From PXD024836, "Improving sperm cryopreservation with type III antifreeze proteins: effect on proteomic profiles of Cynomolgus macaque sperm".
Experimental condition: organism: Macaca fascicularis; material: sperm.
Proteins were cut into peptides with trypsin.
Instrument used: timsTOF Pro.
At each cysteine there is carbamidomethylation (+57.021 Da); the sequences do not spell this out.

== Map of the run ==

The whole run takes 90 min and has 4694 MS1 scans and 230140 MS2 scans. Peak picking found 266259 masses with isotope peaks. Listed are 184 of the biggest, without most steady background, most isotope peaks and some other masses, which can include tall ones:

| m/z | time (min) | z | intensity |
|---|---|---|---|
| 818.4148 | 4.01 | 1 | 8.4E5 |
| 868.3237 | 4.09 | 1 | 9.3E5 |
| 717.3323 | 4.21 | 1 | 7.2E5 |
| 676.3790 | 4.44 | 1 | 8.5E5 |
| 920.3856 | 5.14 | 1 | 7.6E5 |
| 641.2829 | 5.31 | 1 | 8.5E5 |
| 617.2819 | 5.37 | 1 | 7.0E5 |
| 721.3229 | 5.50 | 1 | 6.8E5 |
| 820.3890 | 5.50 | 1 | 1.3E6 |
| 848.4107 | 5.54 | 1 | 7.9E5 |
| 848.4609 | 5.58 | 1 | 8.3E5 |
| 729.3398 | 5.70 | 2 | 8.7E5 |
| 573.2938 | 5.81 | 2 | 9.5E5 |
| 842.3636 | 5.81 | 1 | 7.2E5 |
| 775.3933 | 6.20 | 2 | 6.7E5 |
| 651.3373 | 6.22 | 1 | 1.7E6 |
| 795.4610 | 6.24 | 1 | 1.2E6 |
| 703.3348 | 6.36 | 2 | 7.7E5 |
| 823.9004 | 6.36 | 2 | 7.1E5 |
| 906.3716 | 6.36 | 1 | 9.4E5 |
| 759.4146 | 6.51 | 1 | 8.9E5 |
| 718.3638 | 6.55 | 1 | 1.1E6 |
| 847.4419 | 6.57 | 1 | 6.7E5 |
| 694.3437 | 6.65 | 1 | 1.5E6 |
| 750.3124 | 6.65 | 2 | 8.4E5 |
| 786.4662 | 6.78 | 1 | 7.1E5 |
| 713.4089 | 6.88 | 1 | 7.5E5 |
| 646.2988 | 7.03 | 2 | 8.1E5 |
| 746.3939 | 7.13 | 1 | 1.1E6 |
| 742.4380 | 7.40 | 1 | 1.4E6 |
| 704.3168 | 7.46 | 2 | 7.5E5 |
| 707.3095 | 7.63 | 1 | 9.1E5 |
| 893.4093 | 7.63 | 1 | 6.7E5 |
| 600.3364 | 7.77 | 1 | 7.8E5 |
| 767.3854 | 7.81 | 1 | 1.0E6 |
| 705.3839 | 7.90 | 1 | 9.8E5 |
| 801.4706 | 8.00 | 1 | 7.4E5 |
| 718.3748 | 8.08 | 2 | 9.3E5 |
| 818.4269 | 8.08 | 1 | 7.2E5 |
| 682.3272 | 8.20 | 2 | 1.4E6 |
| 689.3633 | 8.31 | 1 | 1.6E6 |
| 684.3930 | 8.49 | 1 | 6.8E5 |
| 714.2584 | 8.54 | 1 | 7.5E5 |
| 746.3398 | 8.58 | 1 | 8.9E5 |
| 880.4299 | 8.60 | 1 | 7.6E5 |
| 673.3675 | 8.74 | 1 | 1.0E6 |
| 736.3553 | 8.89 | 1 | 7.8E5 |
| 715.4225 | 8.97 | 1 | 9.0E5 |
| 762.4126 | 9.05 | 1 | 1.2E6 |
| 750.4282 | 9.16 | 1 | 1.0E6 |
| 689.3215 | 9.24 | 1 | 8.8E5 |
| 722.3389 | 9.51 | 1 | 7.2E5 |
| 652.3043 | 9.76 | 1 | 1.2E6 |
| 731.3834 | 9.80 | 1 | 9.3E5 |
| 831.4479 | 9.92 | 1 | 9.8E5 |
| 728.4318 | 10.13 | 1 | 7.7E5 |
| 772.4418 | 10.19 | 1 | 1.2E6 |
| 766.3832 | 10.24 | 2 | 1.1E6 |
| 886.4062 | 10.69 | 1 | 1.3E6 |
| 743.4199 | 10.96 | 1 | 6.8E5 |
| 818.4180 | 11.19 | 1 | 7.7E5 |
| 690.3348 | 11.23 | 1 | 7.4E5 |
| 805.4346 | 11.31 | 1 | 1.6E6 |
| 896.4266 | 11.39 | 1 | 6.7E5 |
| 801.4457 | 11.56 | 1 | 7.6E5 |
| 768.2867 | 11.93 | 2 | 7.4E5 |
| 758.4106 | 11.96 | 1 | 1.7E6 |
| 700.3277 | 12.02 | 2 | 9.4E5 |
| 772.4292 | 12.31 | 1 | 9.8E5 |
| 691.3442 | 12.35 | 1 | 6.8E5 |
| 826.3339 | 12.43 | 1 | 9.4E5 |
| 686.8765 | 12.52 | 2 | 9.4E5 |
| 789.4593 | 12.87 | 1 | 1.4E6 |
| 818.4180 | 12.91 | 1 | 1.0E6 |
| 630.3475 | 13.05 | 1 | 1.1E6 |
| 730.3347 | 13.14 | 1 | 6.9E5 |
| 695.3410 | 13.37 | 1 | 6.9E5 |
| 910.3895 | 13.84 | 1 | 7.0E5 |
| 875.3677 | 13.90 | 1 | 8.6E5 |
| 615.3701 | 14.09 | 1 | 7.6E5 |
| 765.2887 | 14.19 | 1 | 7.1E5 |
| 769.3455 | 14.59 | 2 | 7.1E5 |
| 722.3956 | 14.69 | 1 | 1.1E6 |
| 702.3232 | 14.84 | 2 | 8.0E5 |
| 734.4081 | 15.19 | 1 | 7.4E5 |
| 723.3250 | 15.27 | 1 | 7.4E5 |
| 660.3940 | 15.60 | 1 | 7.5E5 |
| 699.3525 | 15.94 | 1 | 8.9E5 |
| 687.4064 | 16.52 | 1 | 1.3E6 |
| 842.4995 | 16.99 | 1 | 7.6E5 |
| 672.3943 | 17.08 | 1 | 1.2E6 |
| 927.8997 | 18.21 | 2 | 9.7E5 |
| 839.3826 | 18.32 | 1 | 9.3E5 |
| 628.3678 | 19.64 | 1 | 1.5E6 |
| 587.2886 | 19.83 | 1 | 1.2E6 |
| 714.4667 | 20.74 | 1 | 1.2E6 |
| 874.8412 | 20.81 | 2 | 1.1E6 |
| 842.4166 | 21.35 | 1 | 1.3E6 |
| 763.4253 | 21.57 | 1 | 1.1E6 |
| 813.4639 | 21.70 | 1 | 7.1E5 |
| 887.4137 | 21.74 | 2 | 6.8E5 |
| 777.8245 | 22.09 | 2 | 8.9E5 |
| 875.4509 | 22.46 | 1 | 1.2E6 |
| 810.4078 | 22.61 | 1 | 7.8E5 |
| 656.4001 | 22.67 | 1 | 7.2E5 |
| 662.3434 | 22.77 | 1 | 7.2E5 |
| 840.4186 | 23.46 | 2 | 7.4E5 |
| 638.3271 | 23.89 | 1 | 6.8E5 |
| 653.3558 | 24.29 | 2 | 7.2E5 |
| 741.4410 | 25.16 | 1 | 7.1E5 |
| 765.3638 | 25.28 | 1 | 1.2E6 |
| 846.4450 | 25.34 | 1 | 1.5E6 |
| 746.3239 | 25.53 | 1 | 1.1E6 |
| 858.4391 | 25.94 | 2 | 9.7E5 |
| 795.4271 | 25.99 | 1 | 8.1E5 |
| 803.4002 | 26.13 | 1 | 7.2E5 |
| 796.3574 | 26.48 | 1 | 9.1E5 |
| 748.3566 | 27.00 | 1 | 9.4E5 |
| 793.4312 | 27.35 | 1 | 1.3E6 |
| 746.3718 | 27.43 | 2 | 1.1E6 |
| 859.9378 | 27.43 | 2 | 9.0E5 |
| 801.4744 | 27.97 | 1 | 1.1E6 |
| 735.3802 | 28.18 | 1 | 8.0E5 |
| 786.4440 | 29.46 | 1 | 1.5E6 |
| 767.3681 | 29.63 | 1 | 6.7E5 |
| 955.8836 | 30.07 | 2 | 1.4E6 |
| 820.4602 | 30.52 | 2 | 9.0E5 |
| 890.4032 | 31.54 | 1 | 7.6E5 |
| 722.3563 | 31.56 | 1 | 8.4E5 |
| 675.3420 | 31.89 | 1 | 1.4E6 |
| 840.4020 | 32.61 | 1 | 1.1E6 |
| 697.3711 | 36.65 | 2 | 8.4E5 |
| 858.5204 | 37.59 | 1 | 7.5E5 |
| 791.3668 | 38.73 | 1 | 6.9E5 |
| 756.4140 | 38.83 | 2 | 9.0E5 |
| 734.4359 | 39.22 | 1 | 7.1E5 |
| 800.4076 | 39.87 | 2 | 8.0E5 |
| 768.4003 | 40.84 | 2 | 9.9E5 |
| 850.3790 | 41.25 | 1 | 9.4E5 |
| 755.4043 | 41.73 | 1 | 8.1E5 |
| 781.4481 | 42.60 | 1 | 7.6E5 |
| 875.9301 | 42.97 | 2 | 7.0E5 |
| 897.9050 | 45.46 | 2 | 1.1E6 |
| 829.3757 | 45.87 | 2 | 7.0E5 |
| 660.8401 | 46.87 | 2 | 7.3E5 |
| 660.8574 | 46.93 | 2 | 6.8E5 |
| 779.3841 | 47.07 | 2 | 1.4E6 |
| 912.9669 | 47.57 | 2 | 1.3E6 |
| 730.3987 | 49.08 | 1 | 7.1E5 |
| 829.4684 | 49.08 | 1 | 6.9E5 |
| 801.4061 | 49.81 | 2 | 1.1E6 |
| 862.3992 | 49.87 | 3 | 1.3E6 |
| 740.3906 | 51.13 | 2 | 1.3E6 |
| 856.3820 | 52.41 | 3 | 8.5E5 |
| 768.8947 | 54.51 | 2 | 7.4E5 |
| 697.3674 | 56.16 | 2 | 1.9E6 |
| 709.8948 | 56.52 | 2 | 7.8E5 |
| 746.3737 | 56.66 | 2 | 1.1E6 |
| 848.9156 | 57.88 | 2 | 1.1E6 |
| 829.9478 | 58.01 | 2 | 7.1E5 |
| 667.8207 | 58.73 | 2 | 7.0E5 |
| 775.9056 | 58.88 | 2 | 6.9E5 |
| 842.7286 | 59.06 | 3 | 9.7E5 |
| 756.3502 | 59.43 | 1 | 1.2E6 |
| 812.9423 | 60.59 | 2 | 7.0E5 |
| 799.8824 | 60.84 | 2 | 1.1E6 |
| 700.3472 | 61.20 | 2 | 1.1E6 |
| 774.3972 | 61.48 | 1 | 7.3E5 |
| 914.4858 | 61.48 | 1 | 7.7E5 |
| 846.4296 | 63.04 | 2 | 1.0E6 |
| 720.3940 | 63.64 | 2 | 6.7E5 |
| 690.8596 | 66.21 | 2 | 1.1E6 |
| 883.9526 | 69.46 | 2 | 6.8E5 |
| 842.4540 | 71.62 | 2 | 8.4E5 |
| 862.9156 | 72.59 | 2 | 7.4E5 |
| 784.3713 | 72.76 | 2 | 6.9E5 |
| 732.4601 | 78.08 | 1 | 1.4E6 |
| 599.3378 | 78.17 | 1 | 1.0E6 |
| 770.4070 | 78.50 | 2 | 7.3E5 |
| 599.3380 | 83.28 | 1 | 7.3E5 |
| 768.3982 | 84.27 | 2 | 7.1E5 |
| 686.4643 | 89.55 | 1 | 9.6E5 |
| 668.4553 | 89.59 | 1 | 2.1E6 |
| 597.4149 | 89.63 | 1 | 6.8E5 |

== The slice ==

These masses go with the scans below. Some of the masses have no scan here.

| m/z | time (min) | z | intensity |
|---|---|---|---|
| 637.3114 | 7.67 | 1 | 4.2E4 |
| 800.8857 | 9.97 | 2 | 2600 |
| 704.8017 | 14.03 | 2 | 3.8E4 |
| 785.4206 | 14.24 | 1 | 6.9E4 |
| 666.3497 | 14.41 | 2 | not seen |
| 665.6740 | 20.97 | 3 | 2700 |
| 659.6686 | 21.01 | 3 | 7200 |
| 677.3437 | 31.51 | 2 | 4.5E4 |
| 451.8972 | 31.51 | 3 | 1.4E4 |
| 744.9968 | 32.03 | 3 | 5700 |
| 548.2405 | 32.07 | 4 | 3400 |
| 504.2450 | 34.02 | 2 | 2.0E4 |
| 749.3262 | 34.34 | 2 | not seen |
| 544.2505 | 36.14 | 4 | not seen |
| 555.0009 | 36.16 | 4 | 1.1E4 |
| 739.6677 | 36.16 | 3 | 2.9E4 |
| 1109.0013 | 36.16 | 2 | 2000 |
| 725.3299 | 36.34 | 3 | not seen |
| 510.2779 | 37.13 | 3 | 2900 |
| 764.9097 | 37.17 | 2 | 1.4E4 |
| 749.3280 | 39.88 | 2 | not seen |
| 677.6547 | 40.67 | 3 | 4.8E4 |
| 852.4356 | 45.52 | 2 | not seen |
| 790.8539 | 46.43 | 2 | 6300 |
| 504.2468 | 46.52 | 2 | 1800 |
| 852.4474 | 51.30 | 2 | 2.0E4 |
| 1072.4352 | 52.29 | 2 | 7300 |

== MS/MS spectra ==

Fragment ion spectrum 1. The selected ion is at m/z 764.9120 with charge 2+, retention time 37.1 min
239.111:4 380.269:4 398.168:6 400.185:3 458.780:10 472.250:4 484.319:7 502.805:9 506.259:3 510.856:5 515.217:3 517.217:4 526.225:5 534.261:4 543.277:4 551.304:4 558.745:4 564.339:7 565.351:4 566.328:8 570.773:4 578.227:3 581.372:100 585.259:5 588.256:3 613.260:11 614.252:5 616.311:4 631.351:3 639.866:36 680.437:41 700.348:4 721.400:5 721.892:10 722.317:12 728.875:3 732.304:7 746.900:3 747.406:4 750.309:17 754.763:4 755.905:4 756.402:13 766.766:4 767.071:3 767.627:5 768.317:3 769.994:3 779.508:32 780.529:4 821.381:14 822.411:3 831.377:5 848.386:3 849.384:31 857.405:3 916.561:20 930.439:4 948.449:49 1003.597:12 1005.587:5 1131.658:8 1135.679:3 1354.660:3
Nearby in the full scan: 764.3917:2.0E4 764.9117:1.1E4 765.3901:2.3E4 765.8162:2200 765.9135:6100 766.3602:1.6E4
Top candidate: SYFQSHVVPPVLR
Confidence: very strong
Identified fragments:
484.32  y4
581.37  y5
680.44  y6
779.51  y7
916.56  y8
458.78  y8++
1003.60  y9
1131.66  y10
566.33  y10++
639.87  y11++
721.40  y12++
398.17  b3
526.23  b4
613.26  b5
750.31  b6
849.38  b7
948.45  b8
564.34  y5-NH3
631.35  y11-NH3++
732.30  b6-H2O
831.38  b7-H2O
930.44  b8-H2O
585.26  a5
722.32  a6
755.91  precursor-H2O++
756.40  precursor-NH3++

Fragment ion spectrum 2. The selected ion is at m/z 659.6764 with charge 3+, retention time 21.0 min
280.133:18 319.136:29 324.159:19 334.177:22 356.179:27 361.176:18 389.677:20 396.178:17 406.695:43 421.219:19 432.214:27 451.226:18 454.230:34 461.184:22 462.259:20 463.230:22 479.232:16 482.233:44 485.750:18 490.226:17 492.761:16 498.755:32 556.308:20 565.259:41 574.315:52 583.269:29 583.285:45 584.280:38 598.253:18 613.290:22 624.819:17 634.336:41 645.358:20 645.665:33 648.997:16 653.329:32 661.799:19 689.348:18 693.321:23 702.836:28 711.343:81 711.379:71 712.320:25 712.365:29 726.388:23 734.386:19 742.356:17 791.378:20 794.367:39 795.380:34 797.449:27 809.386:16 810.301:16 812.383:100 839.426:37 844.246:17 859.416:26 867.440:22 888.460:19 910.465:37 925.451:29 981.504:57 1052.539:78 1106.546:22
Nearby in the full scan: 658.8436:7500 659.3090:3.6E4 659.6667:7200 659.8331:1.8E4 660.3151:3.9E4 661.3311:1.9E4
Top candidate: QAAASATQT[Dehydrated]IAAAQHAASTPK
Confidence: moderate
Could also be: QAAASAT[Dehydrated]QTIAAAQHAASTPK (very weak); QAAAS[Dehydrated]ATQTIAAAQHAASTPK (very weak)
Positional isomers that this scan does not fully resolve.
Identified fragments (top candidate):
574.32  y6
711.38  y7
839.43  y8
910.47  y9
981.50  y10
1052.54  y11
812.38  b9
556.31  y6-H2O
482.23  b6-H2O
711.34  b8-H2O
712.32  b8-NH3
794.37  b9-H2O

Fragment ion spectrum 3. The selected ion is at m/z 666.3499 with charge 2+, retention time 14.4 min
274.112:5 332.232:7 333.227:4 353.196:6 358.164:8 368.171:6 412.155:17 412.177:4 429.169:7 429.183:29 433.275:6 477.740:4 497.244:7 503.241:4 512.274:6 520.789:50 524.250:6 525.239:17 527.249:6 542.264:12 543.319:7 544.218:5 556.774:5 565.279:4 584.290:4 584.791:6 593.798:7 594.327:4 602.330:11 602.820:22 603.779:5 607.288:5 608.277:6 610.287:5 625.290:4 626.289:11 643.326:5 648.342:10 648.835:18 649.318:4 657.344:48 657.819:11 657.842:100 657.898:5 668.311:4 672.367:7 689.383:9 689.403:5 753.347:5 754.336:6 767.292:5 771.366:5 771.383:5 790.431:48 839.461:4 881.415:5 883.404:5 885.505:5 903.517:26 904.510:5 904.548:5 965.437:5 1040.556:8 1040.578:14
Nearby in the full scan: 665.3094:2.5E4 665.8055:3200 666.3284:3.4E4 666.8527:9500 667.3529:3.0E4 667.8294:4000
Top candidate: QYHLTQQTKGK
Confidence: very strong
Identified fragments:
332.23  y3
433.28  y4
689.40  y6
790.43  y7
903.52  y8
1040.58  y9
520.79  y9++
602.33  y10++
429.18  b3
542.26  b4
643.33  b5
771.38  b6
543.32  y5-H2O
672.37  y6-NH3
885.51  y8-H2O
512.27  y9-NH3++
274.11  b2-H2O
412.16  b3-NH3
524.25  b4-H2O
525.24  b4-NH3
626.29  b5-NH3
754.34  b6-NH3
881.42  b7-H2O
584.29  b10-H2O++
584.79  b10-NH3++
657.34  precursor-H2O++
657.84  precursor-NH3++

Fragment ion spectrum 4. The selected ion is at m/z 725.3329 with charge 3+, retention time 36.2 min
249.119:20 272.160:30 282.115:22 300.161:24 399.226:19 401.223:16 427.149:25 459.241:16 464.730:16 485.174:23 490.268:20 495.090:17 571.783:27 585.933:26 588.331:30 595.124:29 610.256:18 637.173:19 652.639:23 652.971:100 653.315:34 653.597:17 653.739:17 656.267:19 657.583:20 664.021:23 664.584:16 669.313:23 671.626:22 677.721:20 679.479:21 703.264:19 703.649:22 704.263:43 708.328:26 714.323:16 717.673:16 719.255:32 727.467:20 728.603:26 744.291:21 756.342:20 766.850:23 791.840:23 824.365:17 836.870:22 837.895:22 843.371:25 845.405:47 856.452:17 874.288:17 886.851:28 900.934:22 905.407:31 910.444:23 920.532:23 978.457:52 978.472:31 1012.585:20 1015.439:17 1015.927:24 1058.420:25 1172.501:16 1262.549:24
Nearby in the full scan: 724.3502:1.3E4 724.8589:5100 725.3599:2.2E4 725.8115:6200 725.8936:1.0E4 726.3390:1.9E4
Top candidate: SMHEFSAKDIDGHMVNLDK
Confidence: weak
Identified fragments:
588.33  y5
845.41  y15++
978.47  y17++
652.64  y17+++
485.17  b4
843.37  b15++
900.93  y16-H2O++
1015.44  b9-H2O

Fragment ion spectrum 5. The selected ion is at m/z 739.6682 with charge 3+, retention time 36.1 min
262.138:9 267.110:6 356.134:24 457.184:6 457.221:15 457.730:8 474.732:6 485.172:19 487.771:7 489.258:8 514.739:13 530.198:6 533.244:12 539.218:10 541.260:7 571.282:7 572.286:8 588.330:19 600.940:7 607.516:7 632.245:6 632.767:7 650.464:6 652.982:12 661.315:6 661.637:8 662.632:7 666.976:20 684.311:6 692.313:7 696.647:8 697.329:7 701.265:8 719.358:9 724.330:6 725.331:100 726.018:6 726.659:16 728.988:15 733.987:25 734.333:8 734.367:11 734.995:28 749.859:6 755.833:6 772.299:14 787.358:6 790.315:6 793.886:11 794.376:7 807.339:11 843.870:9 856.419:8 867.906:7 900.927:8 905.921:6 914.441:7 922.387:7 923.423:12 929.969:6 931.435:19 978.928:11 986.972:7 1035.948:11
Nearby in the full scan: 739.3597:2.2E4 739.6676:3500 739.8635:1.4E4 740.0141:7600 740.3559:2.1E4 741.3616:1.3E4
Top candidate: SMHEFSAK[Carbamyl]DIDGHMVNLDK
Confidence: strong
Identified fragments:
262.14  y2
489.26  y4
588.33  y5
719.36  y6
856.42  y7
457.22  y8++
514.74  y9++
571.28  y10++
749.86  y13++
931.44  y16++
666.98  y17+++
356.13  b3
485.17  b4
632.25  b5
790.32  b7
1035.95  b18++
701.27  b6-H2O
772.30  b7-H2O
530.20  b9-NH3++
457.18  a4
733.99  precursor-NH3+++

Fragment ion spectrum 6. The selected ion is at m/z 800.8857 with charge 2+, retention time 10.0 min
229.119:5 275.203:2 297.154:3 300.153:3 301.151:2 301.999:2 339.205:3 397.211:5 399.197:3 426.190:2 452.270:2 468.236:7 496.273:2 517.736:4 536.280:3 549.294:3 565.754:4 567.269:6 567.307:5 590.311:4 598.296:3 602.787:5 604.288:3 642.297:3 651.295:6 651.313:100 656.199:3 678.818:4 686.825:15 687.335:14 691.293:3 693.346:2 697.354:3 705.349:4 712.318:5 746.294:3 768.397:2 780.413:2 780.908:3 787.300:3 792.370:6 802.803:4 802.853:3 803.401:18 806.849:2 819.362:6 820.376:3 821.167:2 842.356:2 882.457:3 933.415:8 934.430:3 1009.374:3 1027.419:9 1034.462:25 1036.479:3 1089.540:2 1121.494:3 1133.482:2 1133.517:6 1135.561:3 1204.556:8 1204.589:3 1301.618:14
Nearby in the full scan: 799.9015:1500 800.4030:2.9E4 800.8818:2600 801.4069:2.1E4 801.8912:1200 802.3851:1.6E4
Top candidate: DLAPAVTNNDEADKK
Confidence: very strong
Identified fragments:
275.20  y2
590.31  y5
819.36  y7
933.42  y8
1034.46  y9
517.74  y9++
1133.52  y10
567.27  y10++
1204.56  y11
602.79  y11++
1301.62  y12
651.31  y12++
686.83  y13++
229.12  b2
300.15  b3
397.21  b4
468.24  b5
567.31  b6
549.29  b6-H2O
792.37  precursor-NH3++

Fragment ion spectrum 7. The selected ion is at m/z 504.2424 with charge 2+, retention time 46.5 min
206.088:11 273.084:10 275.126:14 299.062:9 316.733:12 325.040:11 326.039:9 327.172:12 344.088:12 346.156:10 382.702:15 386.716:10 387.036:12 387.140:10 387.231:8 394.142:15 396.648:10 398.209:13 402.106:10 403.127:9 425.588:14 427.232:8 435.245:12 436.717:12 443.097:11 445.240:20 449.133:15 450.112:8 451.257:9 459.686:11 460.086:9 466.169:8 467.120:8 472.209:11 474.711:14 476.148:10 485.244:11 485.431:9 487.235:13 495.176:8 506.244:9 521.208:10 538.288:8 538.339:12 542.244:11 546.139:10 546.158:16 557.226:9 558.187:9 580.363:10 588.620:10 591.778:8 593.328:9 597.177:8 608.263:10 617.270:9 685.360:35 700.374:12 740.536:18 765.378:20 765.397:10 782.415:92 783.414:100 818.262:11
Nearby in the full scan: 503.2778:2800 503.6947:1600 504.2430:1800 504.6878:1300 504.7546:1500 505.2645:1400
Top candidate: QD[Dehydrated]PSFLYR
Confidence: very weak
Identified fragments:
685.36  y5
782.42  y6
557.23  b5
765.40  y6-NH3
382.70  y6-H2O++

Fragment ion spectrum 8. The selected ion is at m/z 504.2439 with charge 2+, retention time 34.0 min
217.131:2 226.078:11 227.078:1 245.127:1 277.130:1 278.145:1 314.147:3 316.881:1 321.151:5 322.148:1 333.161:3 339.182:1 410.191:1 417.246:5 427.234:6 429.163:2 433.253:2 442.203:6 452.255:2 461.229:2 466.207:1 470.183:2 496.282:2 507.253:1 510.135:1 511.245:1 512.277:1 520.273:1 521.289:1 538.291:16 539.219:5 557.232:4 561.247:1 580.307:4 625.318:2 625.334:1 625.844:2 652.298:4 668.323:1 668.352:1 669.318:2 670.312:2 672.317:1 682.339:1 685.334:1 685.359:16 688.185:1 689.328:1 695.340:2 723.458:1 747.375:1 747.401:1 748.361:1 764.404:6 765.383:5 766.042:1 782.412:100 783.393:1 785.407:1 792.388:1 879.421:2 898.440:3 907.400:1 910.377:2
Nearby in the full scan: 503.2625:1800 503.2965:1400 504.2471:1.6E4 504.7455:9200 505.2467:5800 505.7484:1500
Top candidate: QD[Dehydrated]PSFLYR
Confidence: strong
Identified fragments:
685.36  y5
782.41  y6
879.42  y7
226.08  b2
557.23  b5
670.31  b6
321.15  y2-NH3
433.25  y3-H2O
668.32  y5-NH3
764.40  y6-H2O
765.38  y6-NH3
539.22  b5-H2O
652.30  b6-H2O
511.25  SFLY internal

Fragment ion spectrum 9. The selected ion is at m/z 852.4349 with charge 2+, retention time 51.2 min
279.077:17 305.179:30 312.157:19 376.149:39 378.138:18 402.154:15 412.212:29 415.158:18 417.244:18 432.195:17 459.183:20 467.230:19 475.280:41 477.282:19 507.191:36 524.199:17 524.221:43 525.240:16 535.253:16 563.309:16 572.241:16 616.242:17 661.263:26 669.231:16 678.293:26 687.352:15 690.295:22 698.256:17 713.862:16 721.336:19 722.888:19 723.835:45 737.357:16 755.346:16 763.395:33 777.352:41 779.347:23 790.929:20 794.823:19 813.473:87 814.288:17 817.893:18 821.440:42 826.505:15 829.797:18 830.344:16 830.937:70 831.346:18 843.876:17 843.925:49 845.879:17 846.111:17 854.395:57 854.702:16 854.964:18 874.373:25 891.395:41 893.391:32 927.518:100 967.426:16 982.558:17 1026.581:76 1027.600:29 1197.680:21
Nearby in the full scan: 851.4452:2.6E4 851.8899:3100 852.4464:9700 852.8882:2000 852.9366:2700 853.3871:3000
Top candidate: M[Oxidation]LDMK[Carbamyl]VNPIQGLASK
Confidence: strong
Could also be: MLDM[Oxidation]K[Carbamyl]VNPIQGLASK (very weak)
Positional isomers that this scan does not fully resolve.
Identified fragments (top candidate):
305.18  y3
475.28  y5
813.47  y8
927.52  y9
1026.58  y10
1197.68  y11
376.15  b3
507.19  b4
678.29  b5
777.35  b6
891.40  b7
713.86  y13-NH3++
661.26  b5-NH3
874.37  b7-NH3
843.93  precursor-NH3++

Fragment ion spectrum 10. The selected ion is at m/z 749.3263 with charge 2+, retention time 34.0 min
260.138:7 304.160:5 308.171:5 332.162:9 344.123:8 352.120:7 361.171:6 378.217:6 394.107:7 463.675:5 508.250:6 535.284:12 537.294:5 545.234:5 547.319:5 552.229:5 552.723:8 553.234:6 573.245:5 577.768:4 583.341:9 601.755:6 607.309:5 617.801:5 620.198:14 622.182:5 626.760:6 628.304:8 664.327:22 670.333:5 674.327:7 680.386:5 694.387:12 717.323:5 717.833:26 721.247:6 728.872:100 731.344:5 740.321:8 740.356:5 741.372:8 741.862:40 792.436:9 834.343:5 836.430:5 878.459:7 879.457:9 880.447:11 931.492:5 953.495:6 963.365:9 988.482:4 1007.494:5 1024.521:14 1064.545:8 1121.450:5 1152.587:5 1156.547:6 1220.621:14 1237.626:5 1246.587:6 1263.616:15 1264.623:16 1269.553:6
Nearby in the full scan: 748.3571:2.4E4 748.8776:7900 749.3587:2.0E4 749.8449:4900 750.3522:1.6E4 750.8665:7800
Top candidate: PMDM[Oxidation]ETIEASVMK
Confidence: very strong
Identified fragments:
535.28  y5
664.33  y6
878.46  y8
1007.49  y9
577.77  y10++
1269.55  y11
344.12  b3
620.20  b5
721.25  b6
963.37  b8
1121.45  b10
260.14  y2-H2O
626.76  y11-NH3++
717.32  precursor-CH4SO++
740.32  precursor-H2O++

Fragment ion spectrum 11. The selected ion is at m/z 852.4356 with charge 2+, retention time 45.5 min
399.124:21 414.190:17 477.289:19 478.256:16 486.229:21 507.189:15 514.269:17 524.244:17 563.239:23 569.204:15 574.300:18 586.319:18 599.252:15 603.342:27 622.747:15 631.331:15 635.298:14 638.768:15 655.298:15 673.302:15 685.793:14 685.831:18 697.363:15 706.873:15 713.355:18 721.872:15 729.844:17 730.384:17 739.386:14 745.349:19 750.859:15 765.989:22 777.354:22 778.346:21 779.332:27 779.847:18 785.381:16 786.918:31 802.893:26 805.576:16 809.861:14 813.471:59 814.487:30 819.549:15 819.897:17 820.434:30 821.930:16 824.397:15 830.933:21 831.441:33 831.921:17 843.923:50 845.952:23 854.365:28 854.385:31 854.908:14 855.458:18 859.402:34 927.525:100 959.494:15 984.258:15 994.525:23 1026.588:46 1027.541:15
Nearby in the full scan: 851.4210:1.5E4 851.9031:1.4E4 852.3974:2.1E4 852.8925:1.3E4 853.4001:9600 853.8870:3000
The same precursor as scan 9, but 6 min earlier. A modification may sit on another residue here, which would move the fragments between the two sites. Recurring here: scan 9's b4, b6, y8, y9 and y10.
Top candidate: MLDM[Oxidation]K[Carbamyl]VNPIQGLASK
Confidence: moderate
Could also be: M[Oxidation]LDMK[Carbamyl]VNPIQGLASK (very weak)
Positional isomers that this scan does not fully resolve.
Identified fragments (top candidate):
603.34  y6
813.47  y8
927.53  y9
1026.59  y10
730.38  y13++
786.92  y14++
507.19  b4
777.35  b6
586.32  y6-NH3
721.87  y13-NH3++
713.36  b6-CH4SO
486.23  b8-NH3++
635.30  b11-NH3++
820.43  precursor-CH4SO++
843.92  precursor-NH3++

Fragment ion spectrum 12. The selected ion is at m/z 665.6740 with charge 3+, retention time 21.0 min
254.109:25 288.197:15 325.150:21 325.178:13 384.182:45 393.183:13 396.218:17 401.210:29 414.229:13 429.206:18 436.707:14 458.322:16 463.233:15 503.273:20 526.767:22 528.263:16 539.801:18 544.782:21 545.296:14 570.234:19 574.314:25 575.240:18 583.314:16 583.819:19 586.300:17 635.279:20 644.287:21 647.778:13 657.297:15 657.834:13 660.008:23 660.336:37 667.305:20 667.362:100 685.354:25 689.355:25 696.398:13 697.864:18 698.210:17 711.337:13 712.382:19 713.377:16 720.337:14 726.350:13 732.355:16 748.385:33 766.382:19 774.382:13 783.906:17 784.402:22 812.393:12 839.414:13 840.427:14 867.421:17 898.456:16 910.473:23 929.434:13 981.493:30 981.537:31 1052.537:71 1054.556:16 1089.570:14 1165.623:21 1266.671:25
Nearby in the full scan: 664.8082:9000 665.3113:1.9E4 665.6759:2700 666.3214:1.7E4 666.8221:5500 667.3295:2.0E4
Top candidate: QAAASATQTIAAAQHAASTPK
Confidence: very strong
Identified fragments:
503.27  y5
574.31  y6
839.41  y8
910.47  y9
981.49  y10
1052.54  y11
526.77  y11++
1165.62  y12
583.31  y12++
1266.67  y13
697.86  y14++
748.39  y15++
783.91  y16++
898.46  y19++
429.21  b5
414.23  y4-H2O
689.36  y14-NH3++
254.11  b3-NH3
325.15  b4-NH3
711.34  b8-H2O
812.39  b9-H2O
867.42  b19-H2O++
401.21  a5
660.01  precursor-NH3+++
583.82  y12++ M+1
660.34  precursor-NH3+++ M+1
784.40  y16++ M+1

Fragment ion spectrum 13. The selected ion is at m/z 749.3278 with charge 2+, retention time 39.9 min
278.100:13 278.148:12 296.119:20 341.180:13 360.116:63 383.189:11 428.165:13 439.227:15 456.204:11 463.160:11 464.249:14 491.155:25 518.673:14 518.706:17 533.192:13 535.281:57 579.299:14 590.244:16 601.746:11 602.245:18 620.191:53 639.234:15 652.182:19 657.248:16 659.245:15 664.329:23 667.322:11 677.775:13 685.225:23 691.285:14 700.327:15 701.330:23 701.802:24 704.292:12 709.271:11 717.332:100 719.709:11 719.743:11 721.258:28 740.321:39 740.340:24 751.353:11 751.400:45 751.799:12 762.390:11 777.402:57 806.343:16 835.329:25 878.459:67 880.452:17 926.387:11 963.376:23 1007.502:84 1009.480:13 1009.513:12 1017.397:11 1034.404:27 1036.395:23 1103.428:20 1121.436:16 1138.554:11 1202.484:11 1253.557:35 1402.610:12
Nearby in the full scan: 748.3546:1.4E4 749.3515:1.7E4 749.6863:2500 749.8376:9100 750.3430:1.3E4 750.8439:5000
Same precursor as scan 10, but 6 min later. A modification may sit on another residue here, which would move the fragments between the two sites. The peaks in common include that scan's b5, b6, b8, b10, y5, y6, y8 and y9.
Top candidate: PM[Oxidation]DMETIEASVMK
Confidence: very strong
Identified fragments:
278.15  y2
464.25  y4
535.28  y5
664.33  y6
777.40  y7
878.46  y8
1007.50  y9
1138.55  y10
1253.56  y11
360.12  b3
491.16  b4
620.19  b5
721.26  b6
963.38  b8
1034.40  b9
1121.44  b10
296.12  b3-CH4SO
657.25  b6-CH4SO
1103.43  b10-H2O
1202.48  b11-H2O
463.16  a4
717.33  precursor-CH4SO++
740.32  precursor-H2O++

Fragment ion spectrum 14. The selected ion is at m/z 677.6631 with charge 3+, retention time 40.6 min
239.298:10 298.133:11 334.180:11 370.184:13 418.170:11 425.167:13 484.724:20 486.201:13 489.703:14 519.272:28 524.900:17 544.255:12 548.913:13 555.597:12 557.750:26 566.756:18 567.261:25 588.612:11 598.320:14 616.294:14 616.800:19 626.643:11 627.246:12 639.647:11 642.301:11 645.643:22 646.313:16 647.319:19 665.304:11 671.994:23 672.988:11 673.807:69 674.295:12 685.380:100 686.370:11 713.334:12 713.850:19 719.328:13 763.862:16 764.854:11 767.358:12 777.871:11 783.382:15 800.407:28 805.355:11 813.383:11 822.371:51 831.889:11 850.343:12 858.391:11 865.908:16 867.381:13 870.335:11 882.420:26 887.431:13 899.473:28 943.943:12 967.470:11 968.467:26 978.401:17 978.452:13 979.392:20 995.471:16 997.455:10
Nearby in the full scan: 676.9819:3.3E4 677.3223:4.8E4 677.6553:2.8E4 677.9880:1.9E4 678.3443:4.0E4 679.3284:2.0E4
Top candidate: PGLTHTMEQHVDPEALQK
Confidence: very strong
Identified fragments:
685.38  y6
800.41  y7
899.47  y8
647.32  y11++
831.89  y14++
882.42  y15++
588.61  y15+++
967.47  y17++
867.38  b8
995.47  b9
566.76  b10++
616.29  b11++
673.81  b12++
822.37  b15++
783.38  y7-NH3
557.75  b10-H2O++
665.30  b12-NH3++
713.33  b13-H2O++
671.99  precursor-NH3+++
567.26  b10++ M+1
616.80  b11++ M+1

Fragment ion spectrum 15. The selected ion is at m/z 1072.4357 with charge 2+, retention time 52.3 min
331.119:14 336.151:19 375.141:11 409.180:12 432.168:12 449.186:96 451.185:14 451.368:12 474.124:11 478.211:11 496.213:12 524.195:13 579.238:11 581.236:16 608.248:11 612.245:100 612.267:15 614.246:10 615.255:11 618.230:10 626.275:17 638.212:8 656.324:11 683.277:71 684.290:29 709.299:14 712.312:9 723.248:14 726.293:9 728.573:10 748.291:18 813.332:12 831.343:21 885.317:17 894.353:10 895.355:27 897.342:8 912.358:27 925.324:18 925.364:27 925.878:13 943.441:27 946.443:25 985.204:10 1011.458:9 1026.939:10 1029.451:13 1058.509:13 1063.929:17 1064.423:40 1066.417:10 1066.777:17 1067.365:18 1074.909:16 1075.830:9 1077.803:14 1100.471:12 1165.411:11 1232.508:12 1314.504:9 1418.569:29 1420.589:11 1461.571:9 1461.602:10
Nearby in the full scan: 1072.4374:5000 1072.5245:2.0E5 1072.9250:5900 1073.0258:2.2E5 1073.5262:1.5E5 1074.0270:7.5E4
Top candidate: FFNSETGECELFAYGGCR
Confidence: very strong
Identified fragments:
449.19  y4
612.25  y5
683.28  y6
943.44  y8
1232.51  y10
1418.57  y12
925.36  y16++
409.18  b3
496.21  b4
726.29  b6
912.36  b8
1314.50  b11
1461.60  b12
375.14  y3-NH3
432.17  y4-NH3
813.33  y7-NH3
608.25  y10-NH3++
478.21  b4-H2O
894.35  b8-H2O
895.36  b8-NH3
1063.93  precursor-NH3++
331.12  NSE internal
1064.42  precursor-NH3++ M+1

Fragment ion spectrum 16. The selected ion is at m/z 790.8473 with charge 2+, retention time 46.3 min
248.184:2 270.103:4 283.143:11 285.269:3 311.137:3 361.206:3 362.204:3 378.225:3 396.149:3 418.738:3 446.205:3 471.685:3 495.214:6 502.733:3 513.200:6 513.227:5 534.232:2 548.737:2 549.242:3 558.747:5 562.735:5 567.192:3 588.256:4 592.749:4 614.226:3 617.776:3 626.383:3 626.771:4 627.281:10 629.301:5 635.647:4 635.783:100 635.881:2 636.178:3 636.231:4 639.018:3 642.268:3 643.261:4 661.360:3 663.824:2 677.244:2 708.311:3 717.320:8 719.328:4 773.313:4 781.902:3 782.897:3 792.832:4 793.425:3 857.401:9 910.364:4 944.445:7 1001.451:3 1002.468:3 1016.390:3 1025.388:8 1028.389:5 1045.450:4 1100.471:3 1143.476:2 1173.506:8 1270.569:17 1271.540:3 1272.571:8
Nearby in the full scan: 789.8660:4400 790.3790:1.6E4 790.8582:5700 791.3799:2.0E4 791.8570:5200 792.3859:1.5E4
Top candidate: FYPGDGSVEMHDVK
Confidence: very strong
Identified fragments:
361.21  y3
629.30  y5
857.40  y7
944.45  y8
1001.45  y9
558.75  y10++
1173.51  y11
1270.57  y12
635.78  y12++
717.32  y13++
311.14  b2
627.28  y12-NH3++
708.31  y13-H2O++
283.14  a2
513.23  PGDGSV internal

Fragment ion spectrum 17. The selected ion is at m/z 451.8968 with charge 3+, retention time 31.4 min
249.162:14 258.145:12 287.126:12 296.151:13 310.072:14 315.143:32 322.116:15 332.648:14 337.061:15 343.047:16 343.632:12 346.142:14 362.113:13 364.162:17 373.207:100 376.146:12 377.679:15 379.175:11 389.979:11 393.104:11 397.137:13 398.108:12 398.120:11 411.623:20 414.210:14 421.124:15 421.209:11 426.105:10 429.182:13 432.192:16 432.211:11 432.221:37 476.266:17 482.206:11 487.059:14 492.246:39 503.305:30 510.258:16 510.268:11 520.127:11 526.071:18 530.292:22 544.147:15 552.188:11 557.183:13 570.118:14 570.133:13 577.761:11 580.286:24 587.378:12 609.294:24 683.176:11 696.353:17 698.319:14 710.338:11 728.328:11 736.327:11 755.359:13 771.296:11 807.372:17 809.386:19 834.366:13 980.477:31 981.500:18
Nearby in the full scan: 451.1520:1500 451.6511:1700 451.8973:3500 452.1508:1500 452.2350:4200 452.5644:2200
Top candidate: PIYGVQWHPEK
Confidence: strong
Identified fragments:
373.21  y3
510.27  y4
696.35  y5
980.48  y8
530.29  b5
981.50  b8
258.15  y2-H2O
807.37  y6-NH3
364.16  HPE internal

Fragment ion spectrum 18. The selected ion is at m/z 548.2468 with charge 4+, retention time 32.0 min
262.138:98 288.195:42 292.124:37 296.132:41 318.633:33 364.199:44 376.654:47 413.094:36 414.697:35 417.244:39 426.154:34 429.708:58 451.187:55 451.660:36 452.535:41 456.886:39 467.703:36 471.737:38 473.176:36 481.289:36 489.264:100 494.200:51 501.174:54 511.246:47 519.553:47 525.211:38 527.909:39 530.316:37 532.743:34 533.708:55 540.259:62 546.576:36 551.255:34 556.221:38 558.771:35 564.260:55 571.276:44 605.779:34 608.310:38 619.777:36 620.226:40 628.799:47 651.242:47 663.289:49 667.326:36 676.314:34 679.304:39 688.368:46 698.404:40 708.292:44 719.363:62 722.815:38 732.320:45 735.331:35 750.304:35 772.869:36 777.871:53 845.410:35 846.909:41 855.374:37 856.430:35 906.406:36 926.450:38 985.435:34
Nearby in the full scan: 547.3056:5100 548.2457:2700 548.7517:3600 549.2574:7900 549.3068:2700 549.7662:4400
Relative to scan 5, this peptide measures about 27.02 Da lighter. Shared peaks include that scan's y2, y4, y6, y7 and y10++.
Top candidate: SM[Oxidation]HEFSAKDIDGHMVNLDK
Confidence: strong
Identified fragments:
262.14  y2
489.26  y4
719.36  y6
856.43  y7
571.28  y10++
628.80  y11++
845.41  y15++
501.17  b4
467.70  b8++
525.21  b9++
985.44  b9-CH4SO
473.18  a4

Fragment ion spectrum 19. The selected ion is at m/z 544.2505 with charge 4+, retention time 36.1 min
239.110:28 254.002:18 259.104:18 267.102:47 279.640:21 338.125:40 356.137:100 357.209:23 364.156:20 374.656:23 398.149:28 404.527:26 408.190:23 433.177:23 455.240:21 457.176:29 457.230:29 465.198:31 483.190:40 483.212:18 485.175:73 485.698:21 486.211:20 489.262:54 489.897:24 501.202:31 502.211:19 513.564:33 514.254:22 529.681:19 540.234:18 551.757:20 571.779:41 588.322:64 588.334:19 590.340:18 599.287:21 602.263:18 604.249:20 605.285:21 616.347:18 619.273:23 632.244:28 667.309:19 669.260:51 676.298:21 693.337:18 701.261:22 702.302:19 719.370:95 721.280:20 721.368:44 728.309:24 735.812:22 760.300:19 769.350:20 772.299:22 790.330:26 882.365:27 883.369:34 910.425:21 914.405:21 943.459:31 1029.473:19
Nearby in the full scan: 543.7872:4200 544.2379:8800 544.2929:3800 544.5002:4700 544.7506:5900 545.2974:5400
Against scan 5, the neutral mass is about 43.01 Da lighter. Shared peaks include scan 5's b3, b4, b5, b7, y4, y5, y6 and y8++.
Top candidate: SMHEFSAKDIDGHMVNLDK
Confidence: strong
Identified fragments:
489.26  y4
588.33  y5
719.37  y6
457.23  y8++
356.14  b3
485.18  b4
632.24  b5
790.33  b7
728.31  b13++
357.21  y3-H2O
338.13  b3-H2O
701.26  b6-H2O
772.30  b7-H2O
604.25  a5
398.15  MHE internal
501.20  HEFS internal

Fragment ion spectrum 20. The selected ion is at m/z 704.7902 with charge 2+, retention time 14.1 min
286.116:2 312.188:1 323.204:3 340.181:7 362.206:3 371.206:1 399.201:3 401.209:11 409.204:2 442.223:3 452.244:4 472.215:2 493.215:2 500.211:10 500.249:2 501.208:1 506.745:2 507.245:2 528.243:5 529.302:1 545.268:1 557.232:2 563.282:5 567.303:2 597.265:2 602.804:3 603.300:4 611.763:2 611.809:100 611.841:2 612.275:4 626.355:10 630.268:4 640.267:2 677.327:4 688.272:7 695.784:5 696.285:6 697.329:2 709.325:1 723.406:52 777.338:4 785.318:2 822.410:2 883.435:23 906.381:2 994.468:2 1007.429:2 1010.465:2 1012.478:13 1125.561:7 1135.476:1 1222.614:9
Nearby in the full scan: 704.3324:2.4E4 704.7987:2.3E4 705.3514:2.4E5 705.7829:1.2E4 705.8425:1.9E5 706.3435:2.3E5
Top candidate: EGSGATEFHCSAR
Confidence: strong
Identified fragments:
493.22  y4
630.27  y5
777.34  y6
906.38  y7
1007.43  y8
1135.48  y10
611.76  y11++
640.27  y12++
695.78  precursor-H2O++
696.29  precursor-NH3++

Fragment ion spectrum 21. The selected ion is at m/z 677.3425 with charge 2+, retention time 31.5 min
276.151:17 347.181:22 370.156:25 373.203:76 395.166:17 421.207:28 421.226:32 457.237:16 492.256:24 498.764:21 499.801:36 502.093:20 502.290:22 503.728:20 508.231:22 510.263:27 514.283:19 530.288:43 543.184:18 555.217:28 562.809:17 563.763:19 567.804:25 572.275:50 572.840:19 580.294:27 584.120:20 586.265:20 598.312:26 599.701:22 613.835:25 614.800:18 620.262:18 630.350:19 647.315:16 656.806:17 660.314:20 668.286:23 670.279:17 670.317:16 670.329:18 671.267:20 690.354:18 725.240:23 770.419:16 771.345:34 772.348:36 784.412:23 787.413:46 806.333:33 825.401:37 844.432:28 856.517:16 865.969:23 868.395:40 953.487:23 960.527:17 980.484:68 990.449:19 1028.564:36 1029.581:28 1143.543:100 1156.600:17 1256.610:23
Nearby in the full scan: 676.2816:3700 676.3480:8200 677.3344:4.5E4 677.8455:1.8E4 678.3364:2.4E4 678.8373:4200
The same neutral mass as scan 17, in a different charge state and at about the same time. The peaks in common include scan 17's b5, y3, y4 and y8.
Top candidate: PIYGVQWHPEK
Confidence: very strong
Identified fragments:
276.15  y2
373.20  y3
510.26  y4
980.48  y8
1143.54  y9
572.28  y9++
1256.61  y10
530.29  b5
844.43  b7
492.26  y4-H2O
563.76  y9-NH3++

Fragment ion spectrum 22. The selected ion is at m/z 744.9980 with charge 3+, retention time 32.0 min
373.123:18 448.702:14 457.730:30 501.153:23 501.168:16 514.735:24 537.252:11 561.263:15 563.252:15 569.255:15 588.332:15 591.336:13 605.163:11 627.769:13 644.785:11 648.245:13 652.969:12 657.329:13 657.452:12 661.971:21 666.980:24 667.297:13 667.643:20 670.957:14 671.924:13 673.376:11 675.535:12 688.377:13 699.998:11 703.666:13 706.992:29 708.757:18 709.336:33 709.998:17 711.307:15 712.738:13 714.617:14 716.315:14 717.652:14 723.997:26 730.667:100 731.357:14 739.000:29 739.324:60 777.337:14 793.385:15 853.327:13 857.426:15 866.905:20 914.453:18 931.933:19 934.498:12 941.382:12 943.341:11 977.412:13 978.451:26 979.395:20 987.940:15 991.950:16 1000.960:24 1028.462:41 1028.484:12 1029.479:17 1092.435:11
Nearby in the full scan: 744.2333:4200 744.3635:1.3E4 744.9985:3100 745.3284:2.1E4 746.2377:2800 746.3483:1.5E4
Top candidate: SM[Oxidation]HEFSAK[Carbamyl]DIDGHMVNLDK
Confidence: weak
Identified fragments:
588.33  y5
1028.48  y9
514.74  y9++
793.39  y14++
866.91  y15++
666.98  y17+++
501.17  b4
648.25  b5
977.41  b8
1092.44  b9
739.00  precursor-H2O+++
739.32  precursor-NH3+++

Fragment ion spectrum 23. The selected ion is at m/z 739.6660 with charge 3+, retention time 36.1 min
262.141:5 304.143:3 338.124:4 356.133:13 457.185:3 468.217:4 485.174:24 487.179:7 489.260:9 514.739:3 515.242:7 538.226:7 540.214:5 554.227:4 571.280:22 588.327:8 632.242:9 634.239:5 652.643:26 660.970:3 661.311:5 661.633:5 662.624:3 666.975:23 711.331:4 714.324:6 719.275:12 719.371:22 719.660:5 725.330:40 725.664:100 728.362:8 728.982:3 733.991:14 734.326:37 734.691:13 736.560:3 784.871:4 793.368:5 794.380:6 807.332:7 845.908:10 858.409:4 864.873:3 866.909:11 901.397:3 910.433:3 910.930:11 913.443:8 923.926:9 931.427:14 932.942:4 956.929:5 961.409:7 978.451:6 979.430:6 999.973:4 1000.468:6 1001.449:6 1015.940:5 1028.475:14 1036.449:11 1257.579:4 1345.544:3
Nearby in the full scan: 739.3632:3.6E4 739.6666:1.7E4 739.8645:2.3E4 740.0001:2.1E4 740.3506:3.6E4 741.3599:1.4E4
Same precursor as scan 5 and at about the same time. Shared peaks include scan 5's y2, y4, y5, y6, y9++, y10++, y16++ and y17+++.
Top candidate: SMHEFSAK[Carbamyl]DIDGHMVNLDK
Confidence: strong
Identified fragments:
262.14  y2
489.26  y4
588.33  y5
719.37  y6
913.44  y8
1028.48  y9
514.74  y9++
571.28  y10++
793.37  y14++
866.91  y15++
931.43  y16++
999.97  y17++
666.98  y17+++
356.13  b3
485.17  b4
632.24  b5
719.28  b6
961.41  b8
864.87  b15++
784.87  y14-NH3++
858.41  y15-NH3++
338.12  b3-H2O
733.99  precursor-NH3+++
515.24  K[Carbamyl]DID internal
1000.47  y17++ M+1

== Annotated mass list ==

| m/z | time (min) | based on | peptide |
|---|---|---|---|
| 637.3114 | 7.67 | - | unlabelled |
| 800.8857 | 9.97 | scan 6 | DLAPAVTNNDEADKK |
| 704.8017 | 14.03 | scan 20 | EGSGATEFHCSAR |
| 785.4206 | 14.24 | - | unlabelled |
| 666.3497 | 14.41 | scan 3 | QYHLTQQTKGK |
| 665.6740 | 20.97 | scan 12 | QAAASATQTIAAAQHAASTPK |
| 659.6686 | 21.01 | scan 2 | QAAASATQT[Dehydrated]IAAAQHAASTPK (site uncertain) |
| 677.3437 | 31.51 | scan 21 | PIYGVQWHPEK |
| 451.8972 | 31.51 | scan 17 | PIYGVQWHPEK |
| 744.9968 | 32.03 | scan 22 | SM[Oxidation]HEFSAK[Carbamyl]DIDGHMVNLDK (only a guess) |
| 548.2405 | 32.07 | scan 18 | SM[Oxidation]HEFSAKDIDGHMVNLDK |
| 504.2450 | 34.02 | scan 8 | QD[Dehydrated]PSFLYR |
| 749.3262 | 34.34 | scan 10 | PMDM[Oxidation]ETIEASVMK |
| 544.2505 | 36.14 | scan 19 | SMHEFSAKDIDGHMVNLDK |
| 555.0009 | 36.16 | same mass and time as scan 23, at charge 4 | SMHEFSAK[Carbamyl]DIDGHMVNLDK |
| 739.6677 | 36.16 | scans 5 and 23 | SMHEFSAK[Carbamyl]DIDGHMVNLDK |
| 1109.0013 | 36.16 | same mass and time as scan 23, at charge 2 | SMHEFSAK[Carbamyl]DIDGHMVNLDK |
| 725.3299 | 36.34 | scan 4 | SMHEFSAKDIDGHMVNLDK (uncertain) |
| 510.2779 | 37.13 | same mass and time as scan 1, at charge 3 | SYFQSHVVPPVLR |
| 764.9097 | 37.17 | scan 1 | SYFQSHVVPPVLR |
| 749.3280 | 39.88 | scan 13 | PM[Oxidation]DMETIEASVMK |
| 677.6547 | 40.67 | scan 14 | PGLTHTMEQHVDPEALQK |
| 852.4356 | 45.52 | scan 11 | MLDM[Oxidation]K[Carbamyl]VNPIQGLASK (site uncertain) |
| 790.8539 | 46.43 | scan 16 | FYPGDGSVEMHDVK |
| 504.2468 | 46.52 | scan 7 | QD[Dehydrated]PSFLYR (only a guess) |
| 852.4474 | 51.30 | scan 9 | M[Oxidation]LDMK[Carbamyl]VNPIQGLASK (site uncertain) |
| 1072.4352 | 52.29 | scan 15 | FFNSETGECELFAYGGCR |